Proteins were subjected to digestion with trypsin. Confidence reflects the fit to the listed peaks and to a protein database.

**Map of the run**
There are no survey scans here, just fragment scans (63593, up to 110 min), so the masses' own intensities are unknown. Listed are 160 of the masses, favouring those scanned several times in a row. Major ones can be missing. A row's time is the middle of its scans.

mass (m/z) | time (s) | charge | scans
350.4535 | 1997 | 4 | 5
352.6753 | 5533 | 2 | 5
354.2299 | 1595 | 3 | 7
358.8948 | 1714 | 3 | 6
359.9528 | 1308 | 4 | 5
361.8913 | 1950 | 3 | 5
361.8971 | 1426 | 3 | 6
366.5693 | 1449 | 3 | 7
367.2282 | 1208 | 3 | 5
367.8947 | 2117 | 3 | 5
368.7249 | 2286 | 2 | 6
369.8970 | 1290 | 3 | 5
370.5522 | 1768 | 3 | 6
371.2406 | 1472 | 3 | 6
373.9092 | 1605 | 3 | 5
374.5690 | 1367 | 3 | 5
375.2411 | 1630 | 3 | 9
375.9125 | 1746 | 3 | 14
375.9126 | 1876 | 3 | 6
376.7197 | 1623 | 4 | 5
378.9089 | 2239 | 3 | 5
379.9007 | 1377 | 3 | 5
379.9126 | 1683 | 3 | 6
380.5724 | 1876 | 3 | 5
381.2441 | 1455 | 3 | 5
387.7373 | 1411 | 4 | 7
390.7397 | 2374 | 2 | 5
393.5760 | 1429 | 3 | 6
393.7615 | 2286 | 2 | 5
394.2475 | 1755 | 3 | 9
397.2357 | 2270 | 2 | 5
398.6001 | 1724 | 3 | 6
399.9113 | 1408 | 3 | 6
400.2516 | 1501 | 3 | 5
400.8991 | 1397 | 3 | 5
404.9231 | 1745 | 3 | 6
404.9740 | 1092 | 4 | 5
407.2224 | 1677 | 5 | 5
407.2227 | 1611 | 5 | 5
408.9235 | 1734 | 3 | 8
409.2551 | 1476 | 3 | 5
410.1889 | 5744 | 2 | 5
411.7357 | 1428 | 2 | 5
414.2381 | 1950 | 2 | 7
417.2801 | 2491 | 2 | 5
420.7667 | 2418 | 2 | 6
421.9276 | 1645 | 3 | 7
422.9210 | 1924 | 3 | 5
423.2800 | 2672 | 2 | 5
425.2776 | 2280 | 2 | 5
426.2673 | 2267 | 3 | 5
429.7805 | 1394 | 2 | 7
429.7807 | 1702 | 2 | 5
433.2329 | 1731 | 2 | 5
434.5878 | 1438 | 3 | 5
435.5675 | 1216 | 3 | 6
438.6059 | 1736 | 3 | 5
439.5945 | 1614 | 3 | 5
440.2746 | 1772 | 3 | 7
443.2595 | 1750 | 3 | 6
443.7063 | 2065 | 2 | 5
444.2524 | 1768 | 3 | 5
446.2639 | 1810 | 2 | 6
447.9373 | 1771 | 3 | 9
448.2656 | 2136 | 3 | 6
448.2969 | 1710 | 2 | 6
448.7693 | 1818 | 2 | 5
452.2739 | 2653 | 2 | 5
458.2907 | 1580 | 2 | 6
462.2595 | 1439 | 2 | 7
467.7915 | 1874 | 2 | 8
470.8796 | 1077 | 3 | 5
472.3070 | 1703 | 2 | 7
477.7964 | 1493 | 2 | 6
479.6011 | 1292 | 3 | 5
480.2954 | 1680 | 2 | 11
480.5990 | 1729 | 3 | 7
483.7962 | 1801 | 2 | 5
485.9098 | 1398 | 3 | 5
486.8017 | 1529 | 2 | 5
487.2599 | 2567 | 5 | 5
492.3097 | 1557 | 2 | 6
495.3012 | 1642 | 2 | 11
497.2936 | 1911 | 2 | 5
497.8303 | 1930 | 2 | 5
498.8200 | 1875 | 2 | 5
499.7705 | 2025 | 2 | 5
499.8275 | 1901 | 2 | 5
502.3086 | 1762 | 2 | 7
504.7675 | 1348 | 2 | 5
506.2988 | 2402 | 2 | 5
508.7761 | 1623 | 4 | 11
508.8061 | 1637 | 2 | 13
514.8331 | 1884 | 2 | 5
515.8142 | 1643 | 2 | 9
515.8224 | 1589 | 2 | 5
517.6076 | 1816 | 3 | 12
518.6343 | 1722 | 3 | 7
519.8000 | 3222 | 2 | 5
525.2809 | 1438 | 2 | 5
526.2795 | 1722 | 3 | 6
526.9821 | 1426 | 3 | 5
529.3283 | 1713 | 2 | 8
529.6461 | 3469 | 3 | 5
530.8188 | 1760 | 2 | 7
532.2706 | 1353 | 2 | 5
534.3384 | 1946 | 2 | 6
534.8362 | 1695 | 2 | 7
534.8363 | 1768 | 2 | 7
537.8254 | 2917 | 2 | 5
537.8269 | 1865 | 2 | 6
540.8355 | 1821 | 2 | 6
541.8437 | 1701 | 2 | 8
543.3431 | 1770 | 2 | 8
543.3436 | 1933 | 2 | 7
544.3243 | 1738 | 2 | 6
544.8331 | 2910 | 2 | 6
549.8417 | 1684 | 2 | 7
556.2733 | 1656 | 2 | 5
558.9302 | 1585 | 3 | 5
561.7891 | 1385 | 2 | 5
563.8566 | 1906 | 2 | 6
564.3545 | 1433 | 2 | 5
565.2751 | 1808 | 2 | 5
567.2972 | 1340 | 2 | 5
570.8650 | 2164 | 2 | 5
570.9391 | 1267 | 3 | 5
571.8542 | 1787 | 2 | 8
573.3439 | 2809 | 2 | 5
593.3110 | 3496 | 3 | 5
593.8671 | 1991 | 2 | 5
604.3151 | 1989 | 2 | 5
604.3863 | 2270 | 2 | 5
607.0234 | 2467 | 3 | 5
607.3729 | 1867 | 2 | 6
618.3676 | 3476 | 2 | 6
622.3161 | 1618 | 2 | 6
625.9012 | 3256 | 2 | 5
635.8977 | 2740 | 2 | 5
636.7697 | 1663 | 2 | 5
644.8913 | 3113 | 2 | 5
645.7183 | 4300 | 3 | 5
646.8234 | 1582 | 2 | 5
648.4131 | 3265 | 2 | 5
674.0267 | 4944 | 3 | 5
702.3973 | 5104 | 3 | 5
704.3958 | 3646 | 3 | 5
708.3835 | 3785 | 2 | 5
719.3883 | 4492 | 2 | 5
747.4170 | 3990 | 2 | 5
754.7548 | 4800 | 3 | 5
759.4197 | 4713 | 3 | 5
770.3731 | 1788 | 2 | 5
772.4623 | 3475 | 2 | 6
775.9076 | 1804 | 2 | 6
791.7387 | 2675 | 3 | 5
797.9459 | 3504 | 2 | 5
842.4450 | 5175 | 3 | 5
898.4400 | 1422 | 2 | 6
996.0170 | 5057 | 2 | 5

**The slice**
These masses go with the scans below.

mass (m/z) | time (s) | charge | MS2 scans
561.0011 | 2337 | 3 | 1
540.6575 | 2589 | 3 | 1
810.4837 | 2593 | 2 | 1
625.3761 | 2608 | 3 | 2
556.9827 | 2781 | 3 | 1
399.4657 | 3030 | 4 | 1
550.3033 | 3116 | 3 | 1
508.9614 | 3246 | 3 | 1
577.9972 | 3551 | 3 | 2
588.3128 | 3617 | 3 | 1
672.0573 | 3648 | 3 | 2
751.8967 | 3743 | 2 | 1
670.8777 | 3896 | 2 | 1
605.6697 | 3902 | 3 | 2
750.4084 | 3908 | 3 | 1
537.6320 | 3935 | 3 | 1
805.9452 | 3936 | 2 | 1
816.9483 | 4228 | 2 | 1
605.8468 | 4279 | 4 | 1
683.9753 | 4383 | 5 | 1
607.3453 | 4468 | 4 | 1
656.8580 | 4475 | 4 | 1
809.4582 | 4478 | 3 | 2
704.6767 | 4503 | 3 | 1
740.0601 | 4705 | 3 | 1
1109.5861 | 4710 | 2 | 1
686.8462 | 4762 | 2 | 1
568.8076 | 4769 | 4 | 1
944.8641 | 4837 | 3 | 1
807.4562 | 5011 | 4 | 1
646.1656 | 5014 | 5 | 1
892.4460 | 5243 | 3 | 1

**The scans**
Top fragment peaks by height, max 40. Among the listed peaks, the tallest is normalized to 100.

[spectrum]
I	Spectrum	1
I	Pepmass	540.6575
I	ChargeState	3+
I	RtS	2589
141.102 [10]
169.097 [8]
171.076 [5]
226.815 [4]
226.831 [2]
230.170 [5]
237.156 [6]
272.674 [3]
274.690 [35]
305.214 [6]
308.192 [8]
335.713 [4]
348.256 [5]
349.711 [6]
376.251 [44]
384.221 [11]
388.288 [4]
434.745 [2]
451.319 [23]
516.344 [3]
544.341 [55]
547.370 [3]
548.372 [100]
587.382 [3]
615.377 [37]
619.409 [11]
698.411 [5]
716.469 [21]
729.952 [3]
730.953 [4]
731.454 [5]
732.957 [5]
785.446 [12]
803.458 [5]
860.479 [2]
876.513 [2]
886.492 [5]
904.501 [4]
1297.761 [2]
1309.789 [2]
Possible peptides:
1. (+304.21)-APAATSTPAPK(+304.21): firm
Marked peaks:
141.102 → internal PA-CO
169.097 → internal PA
274.690 → y2²⁺
305.214 → tag ion
348.256 → a1
376.251 → b1
451.319 → y1
516.344 → a3
544.341 → b3
548.372 → y2
587.382 → a4
615.377 → b4
619.409 → y3
698.411 → b5-H2O
785.446 → b6-H2O
803.458 → b6
876.513 → a7
886.492 → b7-H2O
904.501 → b7

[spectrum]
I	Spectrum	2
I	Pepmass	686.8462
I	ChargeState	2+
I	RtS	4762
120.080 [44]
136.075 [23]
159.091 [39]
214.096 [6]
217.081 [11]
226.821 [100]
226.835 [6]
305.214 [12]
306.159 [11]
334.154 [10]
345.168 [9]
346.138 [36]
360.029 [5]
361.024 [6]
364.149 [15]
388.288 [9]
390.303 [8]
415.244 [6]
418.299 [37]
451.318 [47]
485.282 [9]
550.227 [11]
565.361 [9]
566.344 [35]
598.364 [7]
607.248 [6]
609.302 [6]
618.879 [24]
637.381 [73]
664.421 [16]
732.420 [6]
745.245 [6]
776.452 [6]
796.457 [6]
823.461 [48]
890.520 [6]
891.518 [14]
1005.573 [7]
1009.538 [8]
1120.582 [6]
Possible peptides:
1. DTFWWADK(+304.21): firm
Marked peaks:
120.080 → imm(F)
159.091 → imm(W)
217.081 → b2
305.214 → tag ion
306.159 → internal FW-CO
334.154 → internal FW
346.138 → b3-H2O
364.149 → b3
451.318 → y1
550.227 → b4
566.344 → y2
637.381 → y3
823.461 → y4
1009.538 → y5

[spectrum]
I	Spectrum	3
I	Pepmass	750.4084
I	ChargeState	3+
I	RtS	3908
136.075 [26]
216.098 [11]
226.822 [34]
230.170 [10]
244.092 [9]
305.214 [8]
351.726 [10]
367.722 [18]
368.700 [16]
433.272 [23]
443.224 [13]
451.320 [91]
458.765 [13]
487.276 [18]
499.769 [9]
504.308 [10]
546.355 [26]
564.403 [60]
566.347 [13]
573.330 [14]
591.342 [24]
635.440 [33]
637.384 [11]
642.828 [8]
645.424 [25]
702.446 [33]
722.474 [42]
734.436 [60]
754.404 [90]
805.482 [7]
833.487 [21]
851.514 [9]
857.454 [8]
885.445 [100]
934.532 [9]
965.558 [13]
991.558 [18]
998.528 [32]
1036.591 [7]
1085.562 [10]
Possible peptides:
1. (+304.21)-QASYMISQANESALK(+304.21): firm
Marked peaks:
136.075 → imm(Y)
216.098 → internal SQ
244.092 → internal NE
305.214 → tag ion
433.272 → b1
451.320 → y1
504.308 → b2
564.403 → y2
573.330 → b3-H2O
591.342 → b3
635.440 → y3
722.474 → y4
754.404 → b4
851.514 → y5
857.454 → a5
885.445 → b5
965.558 → y6
998.528 → b6
1036.591 → y7
1085.562 → b7

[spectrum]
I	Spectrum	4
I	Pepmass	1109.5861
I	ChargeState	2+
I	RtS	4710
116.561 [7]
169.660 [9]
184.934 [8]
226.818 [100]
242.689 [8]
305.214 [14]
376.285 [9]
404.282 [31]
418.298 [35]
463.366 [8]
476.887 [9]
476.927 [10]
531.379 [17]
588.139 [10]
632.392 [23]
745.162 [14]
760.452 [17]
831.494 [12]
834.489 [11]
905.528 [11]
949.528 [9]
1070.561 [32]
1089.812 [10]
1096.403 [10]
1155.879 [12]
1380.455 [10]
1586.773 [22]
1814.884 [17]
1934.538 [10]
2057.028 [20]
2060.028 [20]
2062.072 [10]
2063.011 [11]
Possible peptides:
1. (+304.21)-VIDTTAAGDSFSAGYLAVR: good
Marked peaks:
305.214 → tag ion
376.285 → a1
404.282 → b1
632.392 → b3
834.489 → b5
905.528 → b6
1070.561 → y10
1586.773 → y16
1814.884 → y18

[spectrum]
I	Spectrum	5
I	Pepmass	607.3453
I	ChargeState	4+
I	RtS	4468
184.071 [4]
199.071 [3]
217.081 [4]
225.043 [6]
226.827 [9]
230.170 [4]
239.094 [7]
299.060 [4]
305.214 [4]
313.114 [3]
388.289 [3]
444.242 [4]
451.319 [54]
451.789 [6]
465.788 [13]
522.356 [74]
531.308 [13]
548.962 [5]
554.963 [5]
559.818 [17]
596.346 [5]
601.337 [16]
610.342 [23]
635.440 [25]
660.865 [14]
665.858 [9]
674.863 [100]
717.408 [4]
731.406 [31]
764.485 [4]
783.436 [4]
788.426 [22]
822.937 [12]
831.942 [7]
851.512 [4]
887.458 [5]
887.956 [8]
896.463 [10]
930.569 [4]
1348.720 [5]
Possible peptides:
1. (+304.21)-RGELGIMGTELNSELAK(+304.21): firm
Marked peaks:
199.071 → internal SE-H2O
217.081 → internal SE
305.214 → tag ion
451.319 → y1
465.788 → b6²⁺
522.356 → y2
531.308 → b7²⁺
559.818 → b8²⁺
601.337 → b9-H2O²⁺
610.342 → b9²⁺
635.440 → y3
665.858 → b10-H2O²⁺
674.863 → b10²⁺
731.406 → b11²⁺
764.485 → y4
788.426 → b12²⁺
822.937 → b13-H2O²⁺
831.942 → b13²⁺
851.512 → y5
887.458 → b14-H2O²⁺
887.956 → b14-NH3²⁺
896.463 → b14²⁺
930.569 → b6
1348.720 → b10

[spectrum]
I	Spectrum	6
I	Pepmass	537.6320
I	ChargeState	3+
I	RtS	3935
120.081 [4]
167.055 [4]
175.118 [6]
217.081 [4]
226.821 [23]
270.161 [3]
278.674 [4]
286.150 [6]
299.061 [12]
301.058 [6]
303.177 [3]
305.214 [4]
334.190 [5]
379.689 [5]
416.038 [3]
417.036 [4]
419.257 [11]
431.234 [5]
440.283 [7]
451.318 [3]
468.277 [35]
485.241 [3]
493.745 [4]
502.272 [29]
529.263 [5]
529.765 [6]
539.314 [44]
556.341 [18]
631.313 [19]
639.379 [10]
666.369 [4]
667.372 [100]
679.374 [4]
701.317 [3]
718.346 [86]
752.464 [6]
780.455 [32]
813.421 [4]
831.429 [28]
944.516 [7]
Possible peptides:
1. (+304.21)-YAQLLSEAQQR: firm
Marked peaks:
175.118 → y1
217.081 → internal SE
286.150 → y2-NH3
303.177 → y2
305.214 → tag ion
431.234 → y3
440.283 → a1
468.277 → b1
485.241 → y4-NH3
502.272 → y4
539.314 → b2
631.313 → y5
639.379 → a3
667.372 → b3
701.317 → y6-NH3
718.346 → y6
752.464 → a4
780.455 → b4
813.421 → y7-H2O
831.429 → y7
944.516 → y8

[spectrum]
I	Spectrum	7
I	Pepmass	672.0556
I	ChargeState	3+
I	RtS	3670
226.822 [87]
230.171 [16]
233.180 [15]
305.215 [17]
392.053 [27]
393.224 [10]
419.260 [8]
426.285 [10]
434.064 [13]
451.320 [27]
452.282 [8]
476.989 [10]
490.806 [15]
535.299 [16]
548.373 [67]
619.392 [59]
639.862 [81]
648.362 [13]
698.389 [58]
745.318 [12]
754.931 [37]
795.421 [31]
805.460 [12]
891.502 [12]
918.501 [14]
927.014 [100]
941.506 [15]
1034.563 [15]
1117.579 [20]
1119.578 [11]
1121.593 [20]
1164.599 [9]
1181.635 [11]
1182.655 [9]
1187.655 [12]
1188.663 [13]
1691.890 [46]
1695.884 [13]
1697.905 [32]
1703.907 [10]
Possible peptides:
1. (+304.21)-NK(+304.21)ETQADIIAFR: firm
Marked peaks:
305.215 → tag ion
393.224 → y3
419.260 → b1
426.285 → b2²⁺
490.806 → b3²⁺
619.392 → y5
698.389 → b7²⁺
754.931 → b8²⁺
805.460 → y7
1034.563 → y9

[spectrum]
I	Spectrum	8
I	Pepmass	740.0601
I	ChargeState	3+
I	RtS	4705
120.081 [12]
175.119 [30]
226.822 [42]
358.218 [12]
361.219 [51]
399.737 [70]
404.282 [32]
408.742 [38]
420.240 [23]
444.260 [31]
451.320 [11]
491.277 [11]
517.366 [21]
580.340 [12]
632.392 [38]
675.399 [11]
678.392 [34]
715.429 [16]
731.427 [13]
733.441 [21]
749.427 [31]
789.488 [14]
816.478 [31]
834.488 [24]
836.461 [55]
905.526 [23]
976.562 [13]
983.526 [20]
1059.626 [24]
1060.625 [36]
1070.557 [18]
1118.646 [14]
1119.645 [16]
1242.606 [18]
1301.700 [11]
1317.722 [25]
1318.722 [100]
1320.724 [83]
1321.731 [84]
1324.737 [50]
The same neutral mass as scan 4, at another charge and at about the same time. The peaks in common include that scan's b1, b3, b5, b6 and y10.
Possible peptides:
1. (+304.21)-VIDTTAAGDSFSAGYLAVR: firm
Marked peaks:
120.081 → imm(F)
175.119 → y1
404.282 → b1
517.366 → b2
632.392 → b3
678.392 → y6
715.429 → b4-H2O
733.441 → b4
749.427 → y7
816.478 → b5-H2O
834.488 → b5
836.461 → y8
905.526 → b6
976.562 → b7
983.526 → y9
1070.557 → y10
1242.606 → y12

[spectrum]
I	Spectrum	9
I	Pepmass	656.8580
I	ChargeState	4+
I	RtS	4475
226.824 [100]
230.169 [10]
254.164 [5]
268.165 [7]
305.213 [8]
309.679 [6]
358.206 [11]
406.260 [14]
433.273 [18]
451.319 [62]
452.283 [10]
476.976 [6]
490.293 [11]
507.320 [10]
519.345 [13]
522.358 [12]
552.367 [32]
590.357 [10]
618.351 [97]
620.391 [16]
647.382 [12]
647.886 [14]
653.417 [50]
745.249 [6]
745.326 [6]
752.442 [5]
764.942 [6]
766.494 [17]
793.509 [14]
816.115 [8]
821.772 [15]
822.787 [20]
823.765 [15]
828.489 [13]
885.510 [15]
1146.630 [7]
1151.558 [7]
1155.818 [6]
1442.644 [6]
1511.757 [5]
Possible peptides:
1. (+304.21)-QGQPIGLGEASNDTWITTK(+304.21): firm
Marked peaks:
268.165 → internal PIG
305.213 → tag ion
433.273 → b1
451.319 → y1
490.293 → b2
552.367 → y2
590.357 → a3
618.351 → b3
653.417 → y3
766.494 → y4
828.489 → b5
885.510 → b6

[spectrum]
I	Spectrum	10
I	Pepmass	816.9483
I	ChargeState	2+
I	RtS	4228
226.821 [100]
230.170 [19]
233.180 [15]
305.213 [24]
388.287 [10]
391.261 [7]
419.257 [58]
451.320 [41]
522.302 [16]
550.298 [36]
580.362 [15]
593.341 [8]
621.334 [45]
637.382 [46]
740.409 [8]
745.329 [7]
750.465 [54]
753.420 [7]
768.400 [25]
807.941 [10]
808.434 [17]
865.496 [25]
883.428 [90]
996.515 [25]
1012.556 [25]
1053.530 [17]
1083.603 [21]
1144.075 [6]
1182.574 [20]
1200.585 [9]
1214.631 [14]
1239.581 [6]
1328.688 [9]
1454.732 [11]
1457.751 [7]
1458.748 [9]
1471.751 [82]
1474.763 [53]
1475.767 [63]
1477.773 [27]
Possible peptides:
1. (+304.21)-NMAFDLGEK(+304.21): firm
Marked peaks:
305.213 → tag ion
391.261 → a1
419.257 → b1
451.320 → y1
522.302 → a2
550.298 → b2
580.362 → y2
593.341 → a3
621.334 → b3
637.382 → y3
740.409 → a4
750.465 → y4
768.400 → b4
807.941 → p-H2O²⁺
808.434 → p-NH3²⁺
865.496 → y5
883.428 → b5
996.515 → b6
1012.556 → y6
1053.530 → b7
1083.603 → y7
1182.574 → b8
1214.631 → y8

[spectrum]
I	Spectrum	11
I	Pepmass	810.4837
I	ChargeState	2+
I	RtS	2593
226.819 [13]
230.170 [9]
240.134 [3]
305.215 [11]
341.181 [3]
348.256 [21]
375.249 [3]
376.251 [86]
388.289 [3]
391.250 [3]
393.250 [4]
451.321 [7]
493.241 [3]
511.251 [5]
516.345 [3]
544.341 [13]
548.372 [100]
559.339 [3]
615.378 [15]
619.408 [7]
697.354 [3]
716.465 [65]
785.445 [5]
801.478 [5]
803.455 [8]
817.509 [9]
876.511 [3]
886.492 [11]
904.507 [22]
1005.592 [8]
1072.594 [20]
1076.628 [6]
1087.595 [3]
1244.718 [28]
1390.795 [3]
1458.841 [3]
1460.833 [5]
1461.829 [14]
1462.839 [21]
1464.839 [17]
Same neutral mass as scan 1, at another charge and at about the same time. Shared peaks include that scan's b1, b3, b4, b6, b7, y1, y2 and y3.
Possible peptides:
1. (+304.21)-APAATSTPAPK(+304.21): firm
Marked peaks:
240.134 → internal PAA
305.215 → tag ion
341.181 → internal PAAT
348.256 → a1
376.251 → b1
451.321 → y1
516.345 → a3
544.341 → b3
548.372 → y2
615.378 → b4
619.408 → y3
716.465 → y4
785.445 → b6-H2O
801.478 → p-H2O²⁺
803.455 → b6
817.509 → y5
876.511 → a7
886.492 → b7-H2O
904.507 → b7
1005.592 → y7
1072.594 → b9
1076.628 → y8
1244.718 → y10

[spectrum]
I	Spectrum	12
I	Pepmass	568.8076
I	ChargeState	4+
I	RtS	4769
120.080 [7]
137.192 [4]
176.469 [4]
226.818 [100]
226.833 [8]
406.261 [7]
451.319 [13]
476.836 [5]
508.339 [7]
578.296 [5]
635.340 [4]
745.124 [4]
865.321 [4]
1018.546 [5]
Possible peptides:
1. (+304.21)-TPTDVEAHLFSFDGK(+304.21): good
Marked peaks:
120.080 → imm(F)
406.261 → b1
451.319 → y1
508.339 → y2
578.296 → b8²⁺
1018.546 → b7

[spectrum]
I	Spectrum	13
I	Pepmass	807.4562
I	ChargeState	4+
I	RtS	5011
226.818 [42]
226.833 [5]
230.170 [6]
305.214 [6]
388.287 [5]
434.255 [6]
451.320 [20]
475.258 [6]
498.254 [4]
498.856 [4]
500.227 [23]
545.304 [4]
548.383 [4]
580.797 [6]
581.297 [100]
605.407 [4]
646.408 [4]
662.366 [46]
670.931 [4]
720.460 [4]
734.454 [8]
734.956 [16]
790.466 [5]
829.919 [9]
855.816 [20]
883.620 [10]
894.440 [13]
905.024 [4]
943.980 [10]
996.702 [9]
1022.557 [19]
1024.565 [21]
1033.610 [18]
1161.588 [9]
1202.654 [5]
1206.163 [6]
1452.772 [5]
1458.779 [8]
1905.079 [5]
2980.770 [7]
Possible peptides:
1. (+304.21)-EIDMRPDPITADEVMNVIK(+304.21)K(+304.21): firm
Marked peaks:
305.214 → tag ion
434.255 → b1
451.320 → y1
475.258 → b5²⁺
498.254 → internal PITAD
498.856 → y3²⁺
500.227 → internal DMRP
581.297 → b7²⁺
605.407 → y5²⁺
662.366 → b3
670.931 → y6²⁺
720.460 → y7²⁺
829.919 → b12²⁺
855.816 → y17³⁺
883.620 → y2
894.440 → b13²⁺
943.980 → b14²⁺
996.702 → y3
1033.610 → y13²⁺
1161.588 → b7

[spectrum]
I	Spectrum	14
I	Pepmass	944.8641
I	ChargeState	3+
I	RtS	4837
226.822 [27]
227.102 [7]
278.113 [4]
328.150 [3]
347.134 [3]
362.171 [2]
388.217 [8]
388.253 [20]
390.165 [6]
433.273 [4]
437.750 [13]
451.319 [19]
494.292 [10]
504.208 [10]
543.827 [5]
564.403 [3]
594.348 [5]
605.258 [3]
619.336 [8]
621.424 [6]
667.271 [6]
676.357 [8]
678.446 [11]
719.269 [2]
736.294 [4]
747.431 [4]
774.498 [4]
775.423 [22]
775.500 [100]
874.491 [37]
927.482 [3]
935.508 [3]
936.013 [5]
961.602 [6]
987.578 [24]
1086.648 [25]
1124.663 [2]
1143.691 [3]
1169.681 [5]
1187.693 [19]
Possible peptides: no confident match

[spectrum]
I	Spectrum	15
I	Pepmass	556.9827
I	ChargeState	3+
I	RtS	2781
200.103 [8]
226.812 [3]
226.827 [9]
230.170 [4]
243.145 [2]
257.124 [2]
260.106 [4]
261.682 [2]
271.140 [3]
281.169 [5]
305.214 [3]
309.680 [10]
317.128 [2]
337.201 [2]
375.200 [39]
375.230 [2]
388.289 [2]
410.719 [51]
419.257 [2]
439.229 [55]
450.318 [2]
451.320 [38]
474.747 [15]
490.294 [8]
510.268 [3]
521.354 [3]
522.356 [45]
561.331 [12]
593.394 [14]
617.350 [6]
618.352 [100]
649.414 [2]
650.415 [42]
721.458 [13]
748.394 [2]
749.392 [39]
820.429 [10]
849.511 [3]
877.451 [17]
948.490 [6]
Possible peptides:
1. (+304.21)-NAAGMAGAAGAAK(+304.21): firm
Marked peaks:
200.103 → internal AAG
257.124 → internal GAAG
260.106 → internal AGM
261.682 → y2²⁺
271.140 → internal AGAA
305.214 → tag ion
317.128 → internal GMAG
419.257 → b1
451.320 → y1
490.294 → b2
522.356 → y2
561.331 → b3
593.394 → y3
618.352 → b4
650.415 → y4
721.458 → y5
749.392 → b5
820.429 → b6
849.511 → y7
877.451 → b7
948.490 → b8

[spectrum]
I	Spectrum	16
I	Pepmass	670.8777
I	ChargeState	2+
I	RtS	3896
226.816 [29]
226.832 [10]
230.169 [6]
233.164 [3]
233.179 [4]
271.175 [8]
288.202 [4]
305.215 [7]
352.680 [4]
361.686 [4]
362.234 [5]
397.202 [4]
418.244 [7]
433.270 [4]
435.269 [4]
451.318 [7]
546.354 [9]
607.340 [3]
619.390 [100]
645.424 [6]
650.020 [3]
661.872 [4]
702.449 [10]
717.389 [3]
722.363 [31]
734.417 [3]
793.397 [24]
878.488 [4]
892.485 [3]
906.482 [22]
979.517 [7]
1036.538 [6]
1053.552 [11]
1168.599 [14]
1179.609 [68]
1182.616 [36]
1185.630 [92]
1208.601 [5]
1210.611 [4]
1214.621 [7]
Possible peptides:
1. (+304.21)-GSGTDALFLR: firm
Marked peaks:
271.175 → y2-NH3
288.202 → y2
305.215 → tag ion
362.234 → b1
435.269 → y3
607.340 → b4
619.390 → y5
661.872 → p-H2O²⁺
717.389 → y6-NH3
722.363 → b5
734.417 → y6
793.397 → b6
878.488 → a7
892.485 → y8
906.482 → b7
979.517 → y9
1053.552 → b8

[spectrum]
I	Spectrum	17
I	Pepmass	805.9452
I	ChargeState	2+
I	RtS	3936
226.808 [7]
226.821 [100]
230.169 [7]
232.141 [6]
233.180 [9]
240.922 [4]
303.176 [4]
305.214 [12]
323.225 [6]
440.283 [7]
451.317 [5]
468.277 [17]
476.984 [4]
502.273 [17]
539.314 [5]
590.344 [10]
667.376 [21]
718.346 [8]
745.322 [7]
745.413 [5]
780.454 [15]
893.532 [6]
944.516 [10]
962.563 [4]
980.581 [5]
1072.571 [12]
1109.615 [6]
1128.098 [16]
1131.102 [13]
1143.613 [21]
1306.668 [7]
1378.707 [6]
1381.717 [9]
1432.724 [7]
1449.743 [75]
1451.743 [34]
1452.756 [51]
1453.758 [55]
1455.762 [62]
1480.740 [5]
The same neutral mass as scan 6, in a different charge state and at about the same time. Shared peaks include scan 6's b1, b2, b3, b4, y2, y4, y6 and y8.
Possible peptides:
1. (+304.21)-YAQLLSEAQQR: firm
Marked peaks:
303.176 → y2
305.214 → tag ion
440.283 → a1
468.277 → b1
502.273 → y4
539.314 → b2
667.376 → b3
718.346 → y6
780.454 → b4
893.532 → b5
944.516 → y8
962.563 → b6-H2O
980.581 → b6
1072.571 → y9
1109.615 → b7
1143.613 → y10

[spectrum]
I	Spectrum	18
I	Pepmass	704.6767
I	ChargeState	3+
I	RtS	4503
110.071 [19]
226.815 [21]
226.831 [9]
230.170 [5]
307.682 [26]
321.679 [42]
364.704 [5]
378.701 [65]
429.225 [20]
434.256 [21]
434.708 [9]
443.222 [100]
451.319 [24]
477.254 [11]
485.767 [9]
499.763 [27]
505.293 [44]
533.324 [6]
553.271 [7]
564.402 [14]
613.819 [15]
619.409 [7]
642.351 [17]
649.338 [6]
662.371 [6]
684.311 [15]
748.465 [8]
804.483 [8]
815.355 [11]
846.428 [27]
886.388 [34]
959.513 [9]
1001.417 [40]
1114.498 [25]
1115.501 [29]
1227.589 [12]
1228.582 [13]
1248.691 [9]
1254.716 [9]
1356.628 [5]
Possible peptides:
1. (+304.21)-EAHNELLDAMMQSYR: firm
Marked peaks:
110.071 → imm(H)
321.679 → b3²⁺
378.701 → b4²⁺
434.256 → b1
434.708 → b5-NH3²⁺
443.222 → b5²⁺
499.763 → b6²⁺
505.293 → b2
553.271 → y4
613.819 → b8²⁺
642.351 → b3
649.338 → b9²⁺
684.311 → y5
815.355 → y6
886.388 → y7
1001.417 → y8
1114.498 → y9
1115.501 → y9 isotope
1227.589 → y10
1228.582 → y10 isotope
1356.628 → y11

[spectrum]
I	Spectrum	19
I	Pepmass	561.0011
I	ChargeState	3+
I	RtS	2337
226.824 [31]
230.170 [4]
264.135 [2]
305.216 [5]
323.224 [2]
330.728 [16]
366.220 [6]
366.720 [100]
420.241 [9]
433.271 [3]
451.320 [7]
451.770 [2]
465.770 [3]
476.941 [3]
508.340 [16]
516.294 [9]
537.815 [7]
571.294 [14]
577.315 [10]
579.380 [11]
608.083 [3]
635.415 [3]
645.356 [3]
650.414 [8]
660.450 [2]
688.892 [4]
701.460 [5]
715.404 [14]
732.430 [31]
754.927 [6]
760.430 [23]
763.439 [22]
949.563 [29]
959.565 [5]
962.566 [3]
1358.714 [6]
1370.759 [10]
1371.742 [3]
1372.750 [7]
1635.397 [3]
Possible peptides:
1. (+304.21)-RVGDPTTAAGK(+304.21): firm
Marked peaks:
305.216 → tag ion
366.720 → b4²⁺
451.320 → y1
465.770 → b6²⁺
508.340 → y2
516.294 → b7²⁺
579.380 → y3
650.414 → y4
715.404 → b4-NH3
732.430 → b4
949.563 → y7

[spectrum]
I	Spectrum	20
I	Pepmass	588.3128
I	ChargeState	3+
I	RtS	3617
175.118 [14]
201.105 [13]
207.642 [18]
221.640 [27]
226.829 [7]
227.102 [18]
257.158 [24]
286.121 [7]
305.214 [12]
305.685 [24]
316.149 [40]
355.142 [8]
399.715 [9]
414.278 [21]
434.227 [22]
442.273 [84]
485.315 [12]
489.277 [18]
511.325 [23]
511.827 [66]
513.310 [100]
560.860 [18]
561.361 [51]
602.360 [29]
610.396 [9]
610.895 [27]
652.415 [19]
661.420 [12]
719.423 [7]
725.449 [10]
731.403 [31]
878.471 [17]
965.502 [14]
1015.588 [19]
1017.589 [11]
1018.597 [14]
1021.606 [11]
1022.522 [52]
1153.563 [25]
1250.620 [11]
Possible peptides:
1. (+304.21)-HAPMGSFEINVTR: firm
Marked peaks:
175.118 → y1
221.640 → b1²⁺
257.158 → b2²⁺
286.121 → internal PMG
305.214 → tag ion
305.685 → b3²⁺
399.715 → b5²⁺
414.278 → a1
434.227 → b6-H2O²⁺
442.273 → b1
485.315 → a2
489.277 → y4
513.310 → b2
602.360 → y5
731.403 → y6
878.471 → y7
965.502 → y8
1022.522 → y9
1153.563 → y10
1250.620 → y11

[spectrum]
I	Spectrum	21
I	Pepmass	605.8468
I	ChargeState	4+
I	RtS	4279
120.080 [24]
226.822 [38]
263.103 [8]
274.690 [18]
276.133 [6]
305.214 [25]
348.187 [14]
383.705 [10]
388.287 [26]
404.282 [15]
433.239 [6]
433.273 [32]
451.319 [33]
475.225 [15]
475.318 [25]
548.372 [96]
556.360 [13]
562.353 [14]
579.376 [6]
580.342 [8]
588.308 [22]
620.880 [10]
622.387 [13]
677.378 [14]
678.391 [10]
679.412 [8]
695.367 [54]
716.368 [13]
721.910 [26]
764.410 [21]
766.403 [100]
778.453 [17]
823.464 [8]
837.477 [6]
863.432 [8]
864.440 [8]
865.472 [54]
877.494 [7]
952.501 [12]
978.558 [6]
Possible peptides:
1. (+304.21)-QFDAVLSDEK(+304.21)MPK(+304.21): firm
Marked peaks:
120.080 → imm(F)
263.103 → internal FD
274.690 → y2²⁺
305.214 → tag ion
433.273 → b1
451.319 → y1
548.372 → y2
556.360 → y4²⁺
562.353 → internal EK(+304.21)
580.342 → b2
620.880 → y5²⁺
677.378 → internal DEK(+304.21)
678.391 → y6²⁺
679.412 → y3
695.367 → b3
721.910 → y7²⁺
764.410 → internal SDEK(+304.21)
766.403 → b4
778.453 → y8²⁺
837.477 → a5
865.472 → b5
978.558 → b6
Probably mixed in: (+304.21)-VAFSGGEFQLNADR [z=3] - y4 475.225, b2 475.318, y5 588.308, b3 622.387, y6 716.368, b6 823.464, y7 863.432, b7 952.501

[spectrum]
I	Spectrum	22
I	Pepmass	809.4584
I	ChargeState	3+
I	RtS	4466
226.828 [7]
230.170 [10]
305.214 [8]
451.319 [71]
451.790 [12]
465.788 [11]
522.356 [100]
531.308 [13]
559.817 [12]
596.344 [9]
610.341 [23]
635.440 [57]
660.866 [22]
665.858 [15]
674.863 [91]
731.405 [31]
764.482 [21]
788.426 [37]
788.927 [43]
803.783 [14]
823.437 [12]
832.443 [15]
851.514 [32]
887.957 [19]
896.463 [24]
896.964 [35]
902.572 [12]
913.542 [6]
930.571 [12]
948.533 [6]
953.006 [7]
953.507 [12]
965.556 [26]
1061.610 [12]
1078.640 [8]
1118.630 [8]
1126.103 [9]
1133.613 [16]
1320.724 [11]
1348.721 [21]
The same neutral mass as scan 5, at another charge and at about the same time. Shared peaks include that scan's b11²⁺, b12²⁺, b14²⁺, y1, y2, y3, y4 and y5.
Possible peptides:
1. (+304.21)-RGELGIMGTELNSELAK(+304.21): firm
Marked peaks:
305.214 → tag ion
451.319 → y1
465.788 → b6²⁺
522.356 → y2
531.308 → b7²⁺
559.817 → b8²⁺
610.341 → b9²⁺
635.440 → y3
665.858 → b10-H2O²⁺
674.863 → b10²⁺
731.405 → b11²⁺
764.482 → y4
788.426 → b12²⁺
788.927 → b12²⁺ isotope
803.783 → p-NH3³⁺
851.514 → y5
887.957 → b14-NH3²⁺
896.463 → b14²⁺
896.964 → b14²⁺ isotope
902.572 → a6
913.542 → b6-NH3
930.571 → b6
948.533 → y6-NH3
953.006 → b15²⁺
953.507 → b15²⁺ isotope
965.556 → y6
1061.610 → b7
1078.640 → y7
1118.630 → b8
1320.724 → a10
1348.721 → b10

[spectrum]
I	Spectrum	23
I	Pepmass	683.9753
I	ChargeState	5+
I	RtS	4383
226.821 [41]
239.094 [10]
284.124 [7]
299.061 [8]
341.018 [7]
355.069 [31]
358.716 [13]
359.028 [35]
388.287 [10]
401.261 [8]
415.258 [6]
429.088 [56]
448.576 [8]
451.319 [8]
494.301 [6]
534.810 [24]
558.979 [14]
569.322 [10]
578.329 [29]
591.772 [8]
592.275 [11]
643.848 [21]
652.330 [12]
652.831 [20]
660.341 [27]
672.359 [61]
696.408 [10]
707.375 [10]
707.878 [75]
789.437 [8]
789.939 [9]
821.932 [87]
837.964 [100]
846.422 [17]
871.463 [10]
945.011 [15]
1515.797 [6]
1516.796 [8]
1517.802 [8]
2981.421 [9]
Possible peptides:
1. (+304.21)-SEK(+304.21)DSMGAIDVPADK(+304.21)LWGAQTQR: firm
Marked peaks:
284.124 → internal PAD
534.810 → b4²⁺
558.979 → y12³⁺
569.322 → b5-H2O²⁺
578.329 → b5²⁺
643.848 → b6²⁺
660.341 → y6
672.359 → b7²⁺
696.408 → y9²⁺
707.878 → b8²⁺
789.437 → y11²⁺
789.939 → y11²⁺ isotope
821.932 → b10²⁺
837.964 → y12²⁺
846.422 → y7
871.463 → b11²⁺
945.011 → y14²⁺

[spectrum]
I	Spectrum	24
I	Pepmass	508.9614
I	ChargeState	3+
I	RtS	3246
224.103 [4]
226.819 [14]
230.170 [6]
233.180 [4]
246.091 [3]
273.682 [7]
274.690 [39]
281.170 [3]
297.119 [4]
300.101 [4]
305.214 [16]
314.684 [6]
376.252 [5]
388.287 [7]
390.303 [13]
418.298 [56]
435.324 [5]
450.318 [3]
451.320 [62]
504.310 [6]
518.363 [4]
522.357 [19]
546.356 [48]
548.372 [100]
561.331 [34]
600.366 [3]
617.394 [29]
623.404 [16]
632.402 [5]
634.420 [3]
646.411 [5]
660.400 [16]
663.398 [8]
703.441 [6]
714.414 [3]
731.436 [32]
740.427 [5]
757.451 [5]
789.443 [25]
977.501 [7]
Possible peptides:
1. (+304.21)-IQANMDPK(+304.21): firm
Marked peaks:
246.091 → internal NM
274.690 → y2²⁺
305.214 → tag ion
390.303 → a1
418.298 → b1
451.320 → y1
518.363 → a2
546.356 → b2
548.372 → y2
600.366 → b3-NH3
617.394 → b3
663.398 → y3
703.441 → a4
714.414 → b4-NH3
731.436 → b4
977.501 → b6

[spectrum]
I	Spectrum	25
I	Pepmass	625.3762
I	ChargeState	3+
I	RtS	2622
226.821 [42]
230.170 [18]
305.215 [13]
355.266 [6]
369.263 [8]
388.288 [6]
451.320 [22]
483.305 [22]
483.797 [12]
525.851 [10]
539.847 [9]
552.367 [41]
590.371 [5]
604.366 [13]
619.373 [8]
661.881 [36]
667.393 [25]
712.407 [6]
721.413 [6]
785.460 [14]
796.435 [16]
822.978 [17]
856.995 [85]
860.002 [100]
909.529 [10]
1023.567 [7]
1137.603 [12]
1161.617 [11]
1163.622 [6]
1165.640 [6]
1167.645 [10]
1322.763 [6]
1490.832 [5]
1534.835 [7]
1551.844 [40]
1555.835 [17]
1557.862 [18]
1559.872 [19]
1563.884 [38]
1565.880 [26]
Possible peptides:
1. (+304.21)-K(+304.21)NNLQ(+0.98)DTK(+304.21): firm
Marked peaks:
305.215 → tag ion
369.263 → b1²⁺
451.320 → y1
483.305 → b3²⁺
539.847 → b4²⁺
552.367 → y2
604.366 → b5²⁺
619.373 → p-H2O³⁺
661.881 → b6²⁺
667.393 → y3
712.407 → b7²⁺
796.435 → y4
909.529 → y5
1023.567 → y6
1137.603 → y7
1322.763 → b6

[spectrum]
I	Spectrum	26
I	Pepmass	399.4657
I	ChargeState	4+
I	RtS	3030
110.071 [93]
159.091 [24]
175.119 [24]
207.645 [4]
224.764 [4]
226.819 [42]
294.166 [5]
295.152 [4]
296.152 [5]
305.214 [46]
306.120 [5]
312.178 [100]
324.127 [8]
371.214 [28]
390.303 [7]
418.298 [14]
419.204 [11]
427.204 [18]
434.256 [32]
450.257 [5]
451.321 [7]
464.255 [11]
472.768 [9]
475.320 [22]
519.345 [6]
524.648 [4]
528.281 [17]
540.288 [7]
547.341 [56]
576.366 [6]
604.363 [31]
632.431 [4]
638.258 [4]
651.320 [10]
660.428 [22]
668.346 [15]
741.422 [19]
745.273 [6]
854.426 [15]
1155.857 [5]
Possible peptides:
1. (+304.21)-LGEHWQLDHR: firm
Marked peaks:
110.071 → imm(H)
159.091 → imm(W)
175.119 → y1
294.166 → y2-H2O
295.152 → y2-NH3
305.214 → tag ion
306.120 → internal GEH-H2O
312.178 → y2
324.127 → internal GEH
371.214 → b4²⁺
390.303 → a1
418.298 → b1
419.204 → y6-NH3²⁺
427.204 → y3
464.255 → b5²⁺
475.320 → b2
528.281 → b6²⁺
540.288 → y4
576.366 → a3
604.363 → b3
651.320 → y5-NH3
668.346 → y5
741.422 → b4
854.426 → y6

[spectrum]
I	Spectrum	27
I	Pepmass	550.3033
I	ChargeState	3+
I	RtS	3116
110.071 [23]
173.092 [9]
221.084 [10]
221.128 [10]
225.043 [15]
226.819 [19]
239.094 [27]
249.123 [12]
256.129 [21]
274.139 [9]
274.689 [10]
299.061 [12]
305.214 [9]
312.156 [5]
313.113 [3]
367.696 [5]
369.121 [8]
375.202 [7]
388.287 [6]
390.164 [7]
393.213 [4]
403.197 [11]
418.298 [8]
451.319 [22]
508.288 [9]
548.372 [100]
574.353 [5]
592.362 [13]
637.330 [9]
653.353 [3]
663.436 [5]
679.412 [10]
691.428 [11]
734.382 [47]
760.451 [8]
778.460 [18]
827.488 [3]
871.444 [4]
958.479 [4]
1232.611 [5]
Possible peptides:
1. (+304.21)-LSSVSHPEYIGR: firm
Marked peaks:
110.071 → imm(H)
256.129 → internal SSV-H2O
274.139 → internal SSV
305.214 → tag ion
367.696 → y6²⁺
390.164 → internal PEY
418.298 → b1
508.288 → y4
574.353 → b3-H2O
592.362 → b3
637.330 → y5
663.436 → a4
691.428 → b4
734.382 → y6
760.451 → b5-H2O
778.460 → b5
871.444 → y7
958.479 → y8

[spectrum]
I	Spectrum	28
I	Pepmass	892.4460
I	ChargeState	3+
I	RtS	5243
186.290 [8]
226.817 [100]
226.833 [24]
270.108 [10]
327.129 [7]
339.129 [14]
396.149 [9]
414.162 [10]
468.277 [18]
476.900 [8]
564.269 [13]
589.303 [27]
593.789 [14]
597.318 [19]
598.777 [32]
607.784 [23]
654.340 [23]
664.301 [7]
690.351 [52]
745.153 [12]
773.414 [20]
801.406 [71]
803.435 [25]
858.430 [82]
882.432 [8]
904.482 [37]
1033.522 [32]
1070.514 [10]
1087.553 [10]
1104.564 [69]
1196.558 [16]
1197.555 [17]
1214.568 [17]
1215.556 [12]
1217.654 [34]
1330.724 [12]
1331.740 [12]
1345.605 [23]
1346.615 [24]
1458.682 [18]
Possible peptides: unidentified

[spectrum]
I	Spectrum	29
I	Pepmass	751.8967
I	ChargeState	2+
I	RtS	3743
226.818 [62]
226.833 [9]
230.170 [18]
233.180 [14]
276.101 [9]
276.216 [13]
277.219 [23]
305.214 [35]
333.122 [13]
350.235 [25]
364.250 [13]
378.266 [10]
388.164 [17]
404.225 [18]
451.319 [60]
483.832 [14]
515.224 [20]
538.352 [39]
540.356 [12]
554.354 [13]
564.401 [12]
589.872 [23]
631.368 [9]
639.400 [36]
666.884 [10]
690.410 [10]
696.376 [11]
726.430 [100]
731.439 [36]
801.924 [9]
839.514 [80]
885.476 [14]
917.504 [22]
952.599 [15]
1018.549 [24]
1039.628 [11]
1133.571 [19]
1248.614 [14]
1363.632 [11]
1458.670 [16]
Possible peptides:
1. SGMGMSIISTSK(+304.21): firm
Marked peaks:
276.101 → b3
305.214 → tag ion
333.122 → b4
451.319 → y1
538.352 → y2
639.400 → y3
726.430 → y4
839.514 → y5
952.599 → y6
1039.628 → y7

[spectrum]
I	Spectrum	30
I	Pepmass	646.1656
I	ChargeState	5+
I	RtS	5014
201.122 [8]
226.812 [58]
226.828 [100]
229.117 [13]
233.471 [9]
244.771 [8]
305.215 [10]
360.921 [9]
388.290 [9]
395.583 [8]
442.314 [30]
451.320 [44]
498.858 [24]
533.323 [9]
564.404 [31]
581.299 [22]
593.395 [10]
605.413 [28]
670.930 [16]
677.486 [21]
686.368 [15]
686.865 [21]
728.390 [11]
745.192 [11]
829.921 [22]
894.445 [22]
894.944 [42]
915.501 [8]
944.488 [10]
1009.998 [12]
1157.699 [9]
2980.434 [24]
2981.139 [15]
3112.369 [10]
The same neutral mass as scan 13, in a different charge state and at about the same time. Shared peaks include scan 13's b7²⁺, b12²⁺, b13²⁺, y1, y3²⁺, y5²⁺ and y6²⁺.
Possible peptides:
1. (+304.21)-EIDMRPDPITADEVMNVIK(+304.21)K(+304.21): good
Marked peaks:
305.215 → tag ion
442.314 → y2²⁺
451.320 → y1
498.858 → y3²⁺
581.299 → b7²⁺
605.413 → y5²⁺
670.930 → y6²⁺
686.368 → b9²⁺
686.865 → b9²⁺ isotope
829.921 → b12²⁺
894.445 → b13²⁺
894.944 → b13²⁺ isotope

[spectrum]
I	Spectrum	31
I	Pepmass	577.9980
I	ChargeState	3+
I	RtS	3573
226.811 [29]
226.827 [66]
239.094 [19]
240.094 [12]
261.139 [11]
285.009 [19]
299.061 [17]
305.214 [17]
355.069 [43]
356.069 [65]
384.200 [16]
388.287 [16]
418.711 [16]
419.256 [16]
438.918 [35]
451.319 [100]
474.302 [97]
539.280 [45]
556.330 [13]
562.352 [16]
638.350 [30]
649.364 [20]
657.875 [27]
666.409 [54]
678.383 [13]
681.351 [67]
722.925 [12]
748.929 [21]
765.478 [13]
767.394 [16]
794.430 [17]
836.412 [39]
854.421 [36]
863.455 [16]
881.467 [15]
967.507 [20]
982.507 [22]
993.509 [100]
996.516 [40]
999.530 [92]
Possible peptides:
1. (+304.21)-SM(+15.99)VESLVSQK(+304.21): firm
Marked peaks:
305.214 → tag ion
451.319 → y1
539.280 → b2
562.352 → y2-NH3
638.350 → b3
666.409 → y3
765.478 → y4
767.394 → b4
836.412 → b5-H2O
854.421 → b5
967.507 → b6
Probably mixed in: (+304.21)-NFDLSVR [z=2] - y4 474.302, b3 681.351, b4 794.430, b5 881.467

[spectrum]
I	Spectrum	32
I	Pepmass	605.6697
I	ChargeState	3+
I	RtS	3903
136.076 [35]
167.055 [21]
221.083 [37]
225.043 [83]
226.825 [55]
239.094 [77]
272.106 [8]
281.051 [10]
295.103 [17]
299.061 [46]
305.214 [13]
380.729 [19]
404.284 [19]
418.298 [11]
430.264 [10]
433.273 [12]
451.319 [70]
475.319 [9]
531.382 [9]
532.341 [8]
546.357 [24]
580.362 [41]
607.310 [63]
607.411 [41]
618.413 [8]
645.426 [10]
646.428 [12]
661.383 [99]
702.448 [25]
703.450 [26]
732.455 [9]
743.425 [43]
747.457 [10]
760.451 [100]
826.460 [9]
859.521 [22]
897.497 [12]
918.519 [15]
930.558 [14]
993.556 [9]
Possible peptides:
1. (+304.21)-LLNDVNQPEEALR: tentative
Marked peaks:
305.214 → tag ion
418.298 → b1
531.382 → b2
645.426 → b3
732.455 → a4
743.425 → b4-NH3
760.451 → b4
859.521 → b5

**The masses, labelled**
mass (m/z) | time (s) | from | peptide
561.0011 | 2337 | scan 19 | (+304.21)-RVGDPTTAAGK(+304.21)
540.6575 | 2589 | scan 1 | (+304.21)-APAATSTPAPK(+304.21)
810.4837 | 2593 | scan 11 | (+304.21)-APAATSTPAPK(+304.21)
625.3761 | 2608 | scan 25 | (+304.21)-K(+304.21)NNLQ(+0.98)DTK(+304.21)
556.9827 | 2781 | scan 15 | (+304.21)-NAAGMAGAAGAAK(+304.21)
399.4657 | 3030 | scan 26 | (+304.21)-LGEHWQLDHR
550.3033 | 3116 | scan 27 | (+304.21)-LSSVSHPEYIGR
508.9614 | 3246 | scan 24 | (+304.21)-IQANMDPK(+304.21)
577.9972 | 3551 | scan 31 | (+304.21)-SM(+15.99)VESLVSQK(+304.21)
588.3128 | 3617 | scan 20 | (+304.21)-HAPMGSFEINVTR
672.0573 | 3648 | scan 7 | (+304.21)-NK(+304.21)ETQADIIAFR
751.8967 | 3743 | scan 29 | SGMGMSIISTSK(+304.21)
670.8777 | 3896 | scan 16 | (+304.21)-GSGTDALFLR
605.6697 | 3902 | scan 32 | (+304.21)-LLNDVNQPEEALR (uncertain)
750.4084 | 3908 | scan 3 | (+304.21)-QASYMISQANESALK(+304.21)
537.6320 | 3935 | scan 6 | (+304.21)-YAQLLSEAQQR
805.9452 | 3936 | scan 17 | (+304.21)-YAQLLSEAQQR
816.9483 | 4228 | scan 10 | (+304.21)-NMAFDLGEK(+304.21)
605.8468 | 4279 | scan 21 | (+304.21)-QFDAVLSDEK(+304.21)MPK(+304.21)
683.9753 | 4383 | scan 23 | (+304.21)-SEK(+304.21)DSMGAIDVPADK(+304.21)LWGAQTQR
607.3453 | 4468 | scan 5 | (+304.21)-RGELGIMGTELNSELAK(+304.21)
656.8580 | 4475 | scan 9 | (+304.21)-QGQPIGLGEASNDTWITTK(+304.21)
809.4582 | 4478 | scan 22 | (+304.21)-RGELGIMGTELNSELAK(+304.21)
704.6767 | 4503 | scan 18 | (+304.21)-EAHNELLDAMMQSYR
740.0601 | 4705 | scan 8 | (+304.21)-VIDTTAAGDSFSAGYLAVR
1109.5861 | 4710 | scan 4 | (+304.21)-VIDTTAAGDSFSAGYLAVR
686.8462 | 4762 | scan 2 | DTFWWADK(+304.21)
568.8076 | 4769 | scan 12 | (+304.21)-TPTDVEAHLFSFDGK(+304.21)
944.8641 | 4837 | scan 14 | not assigned
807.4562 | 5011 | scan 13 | (+304.21)-EIDMRPDPITADEVMNVIK(+304.21)K(+304.21)
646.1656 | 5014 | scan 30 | (+304.21)-EIDMRPDPITADEVMNVIK(+304.21)K(+304.21)
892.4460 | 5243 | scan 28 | not assigned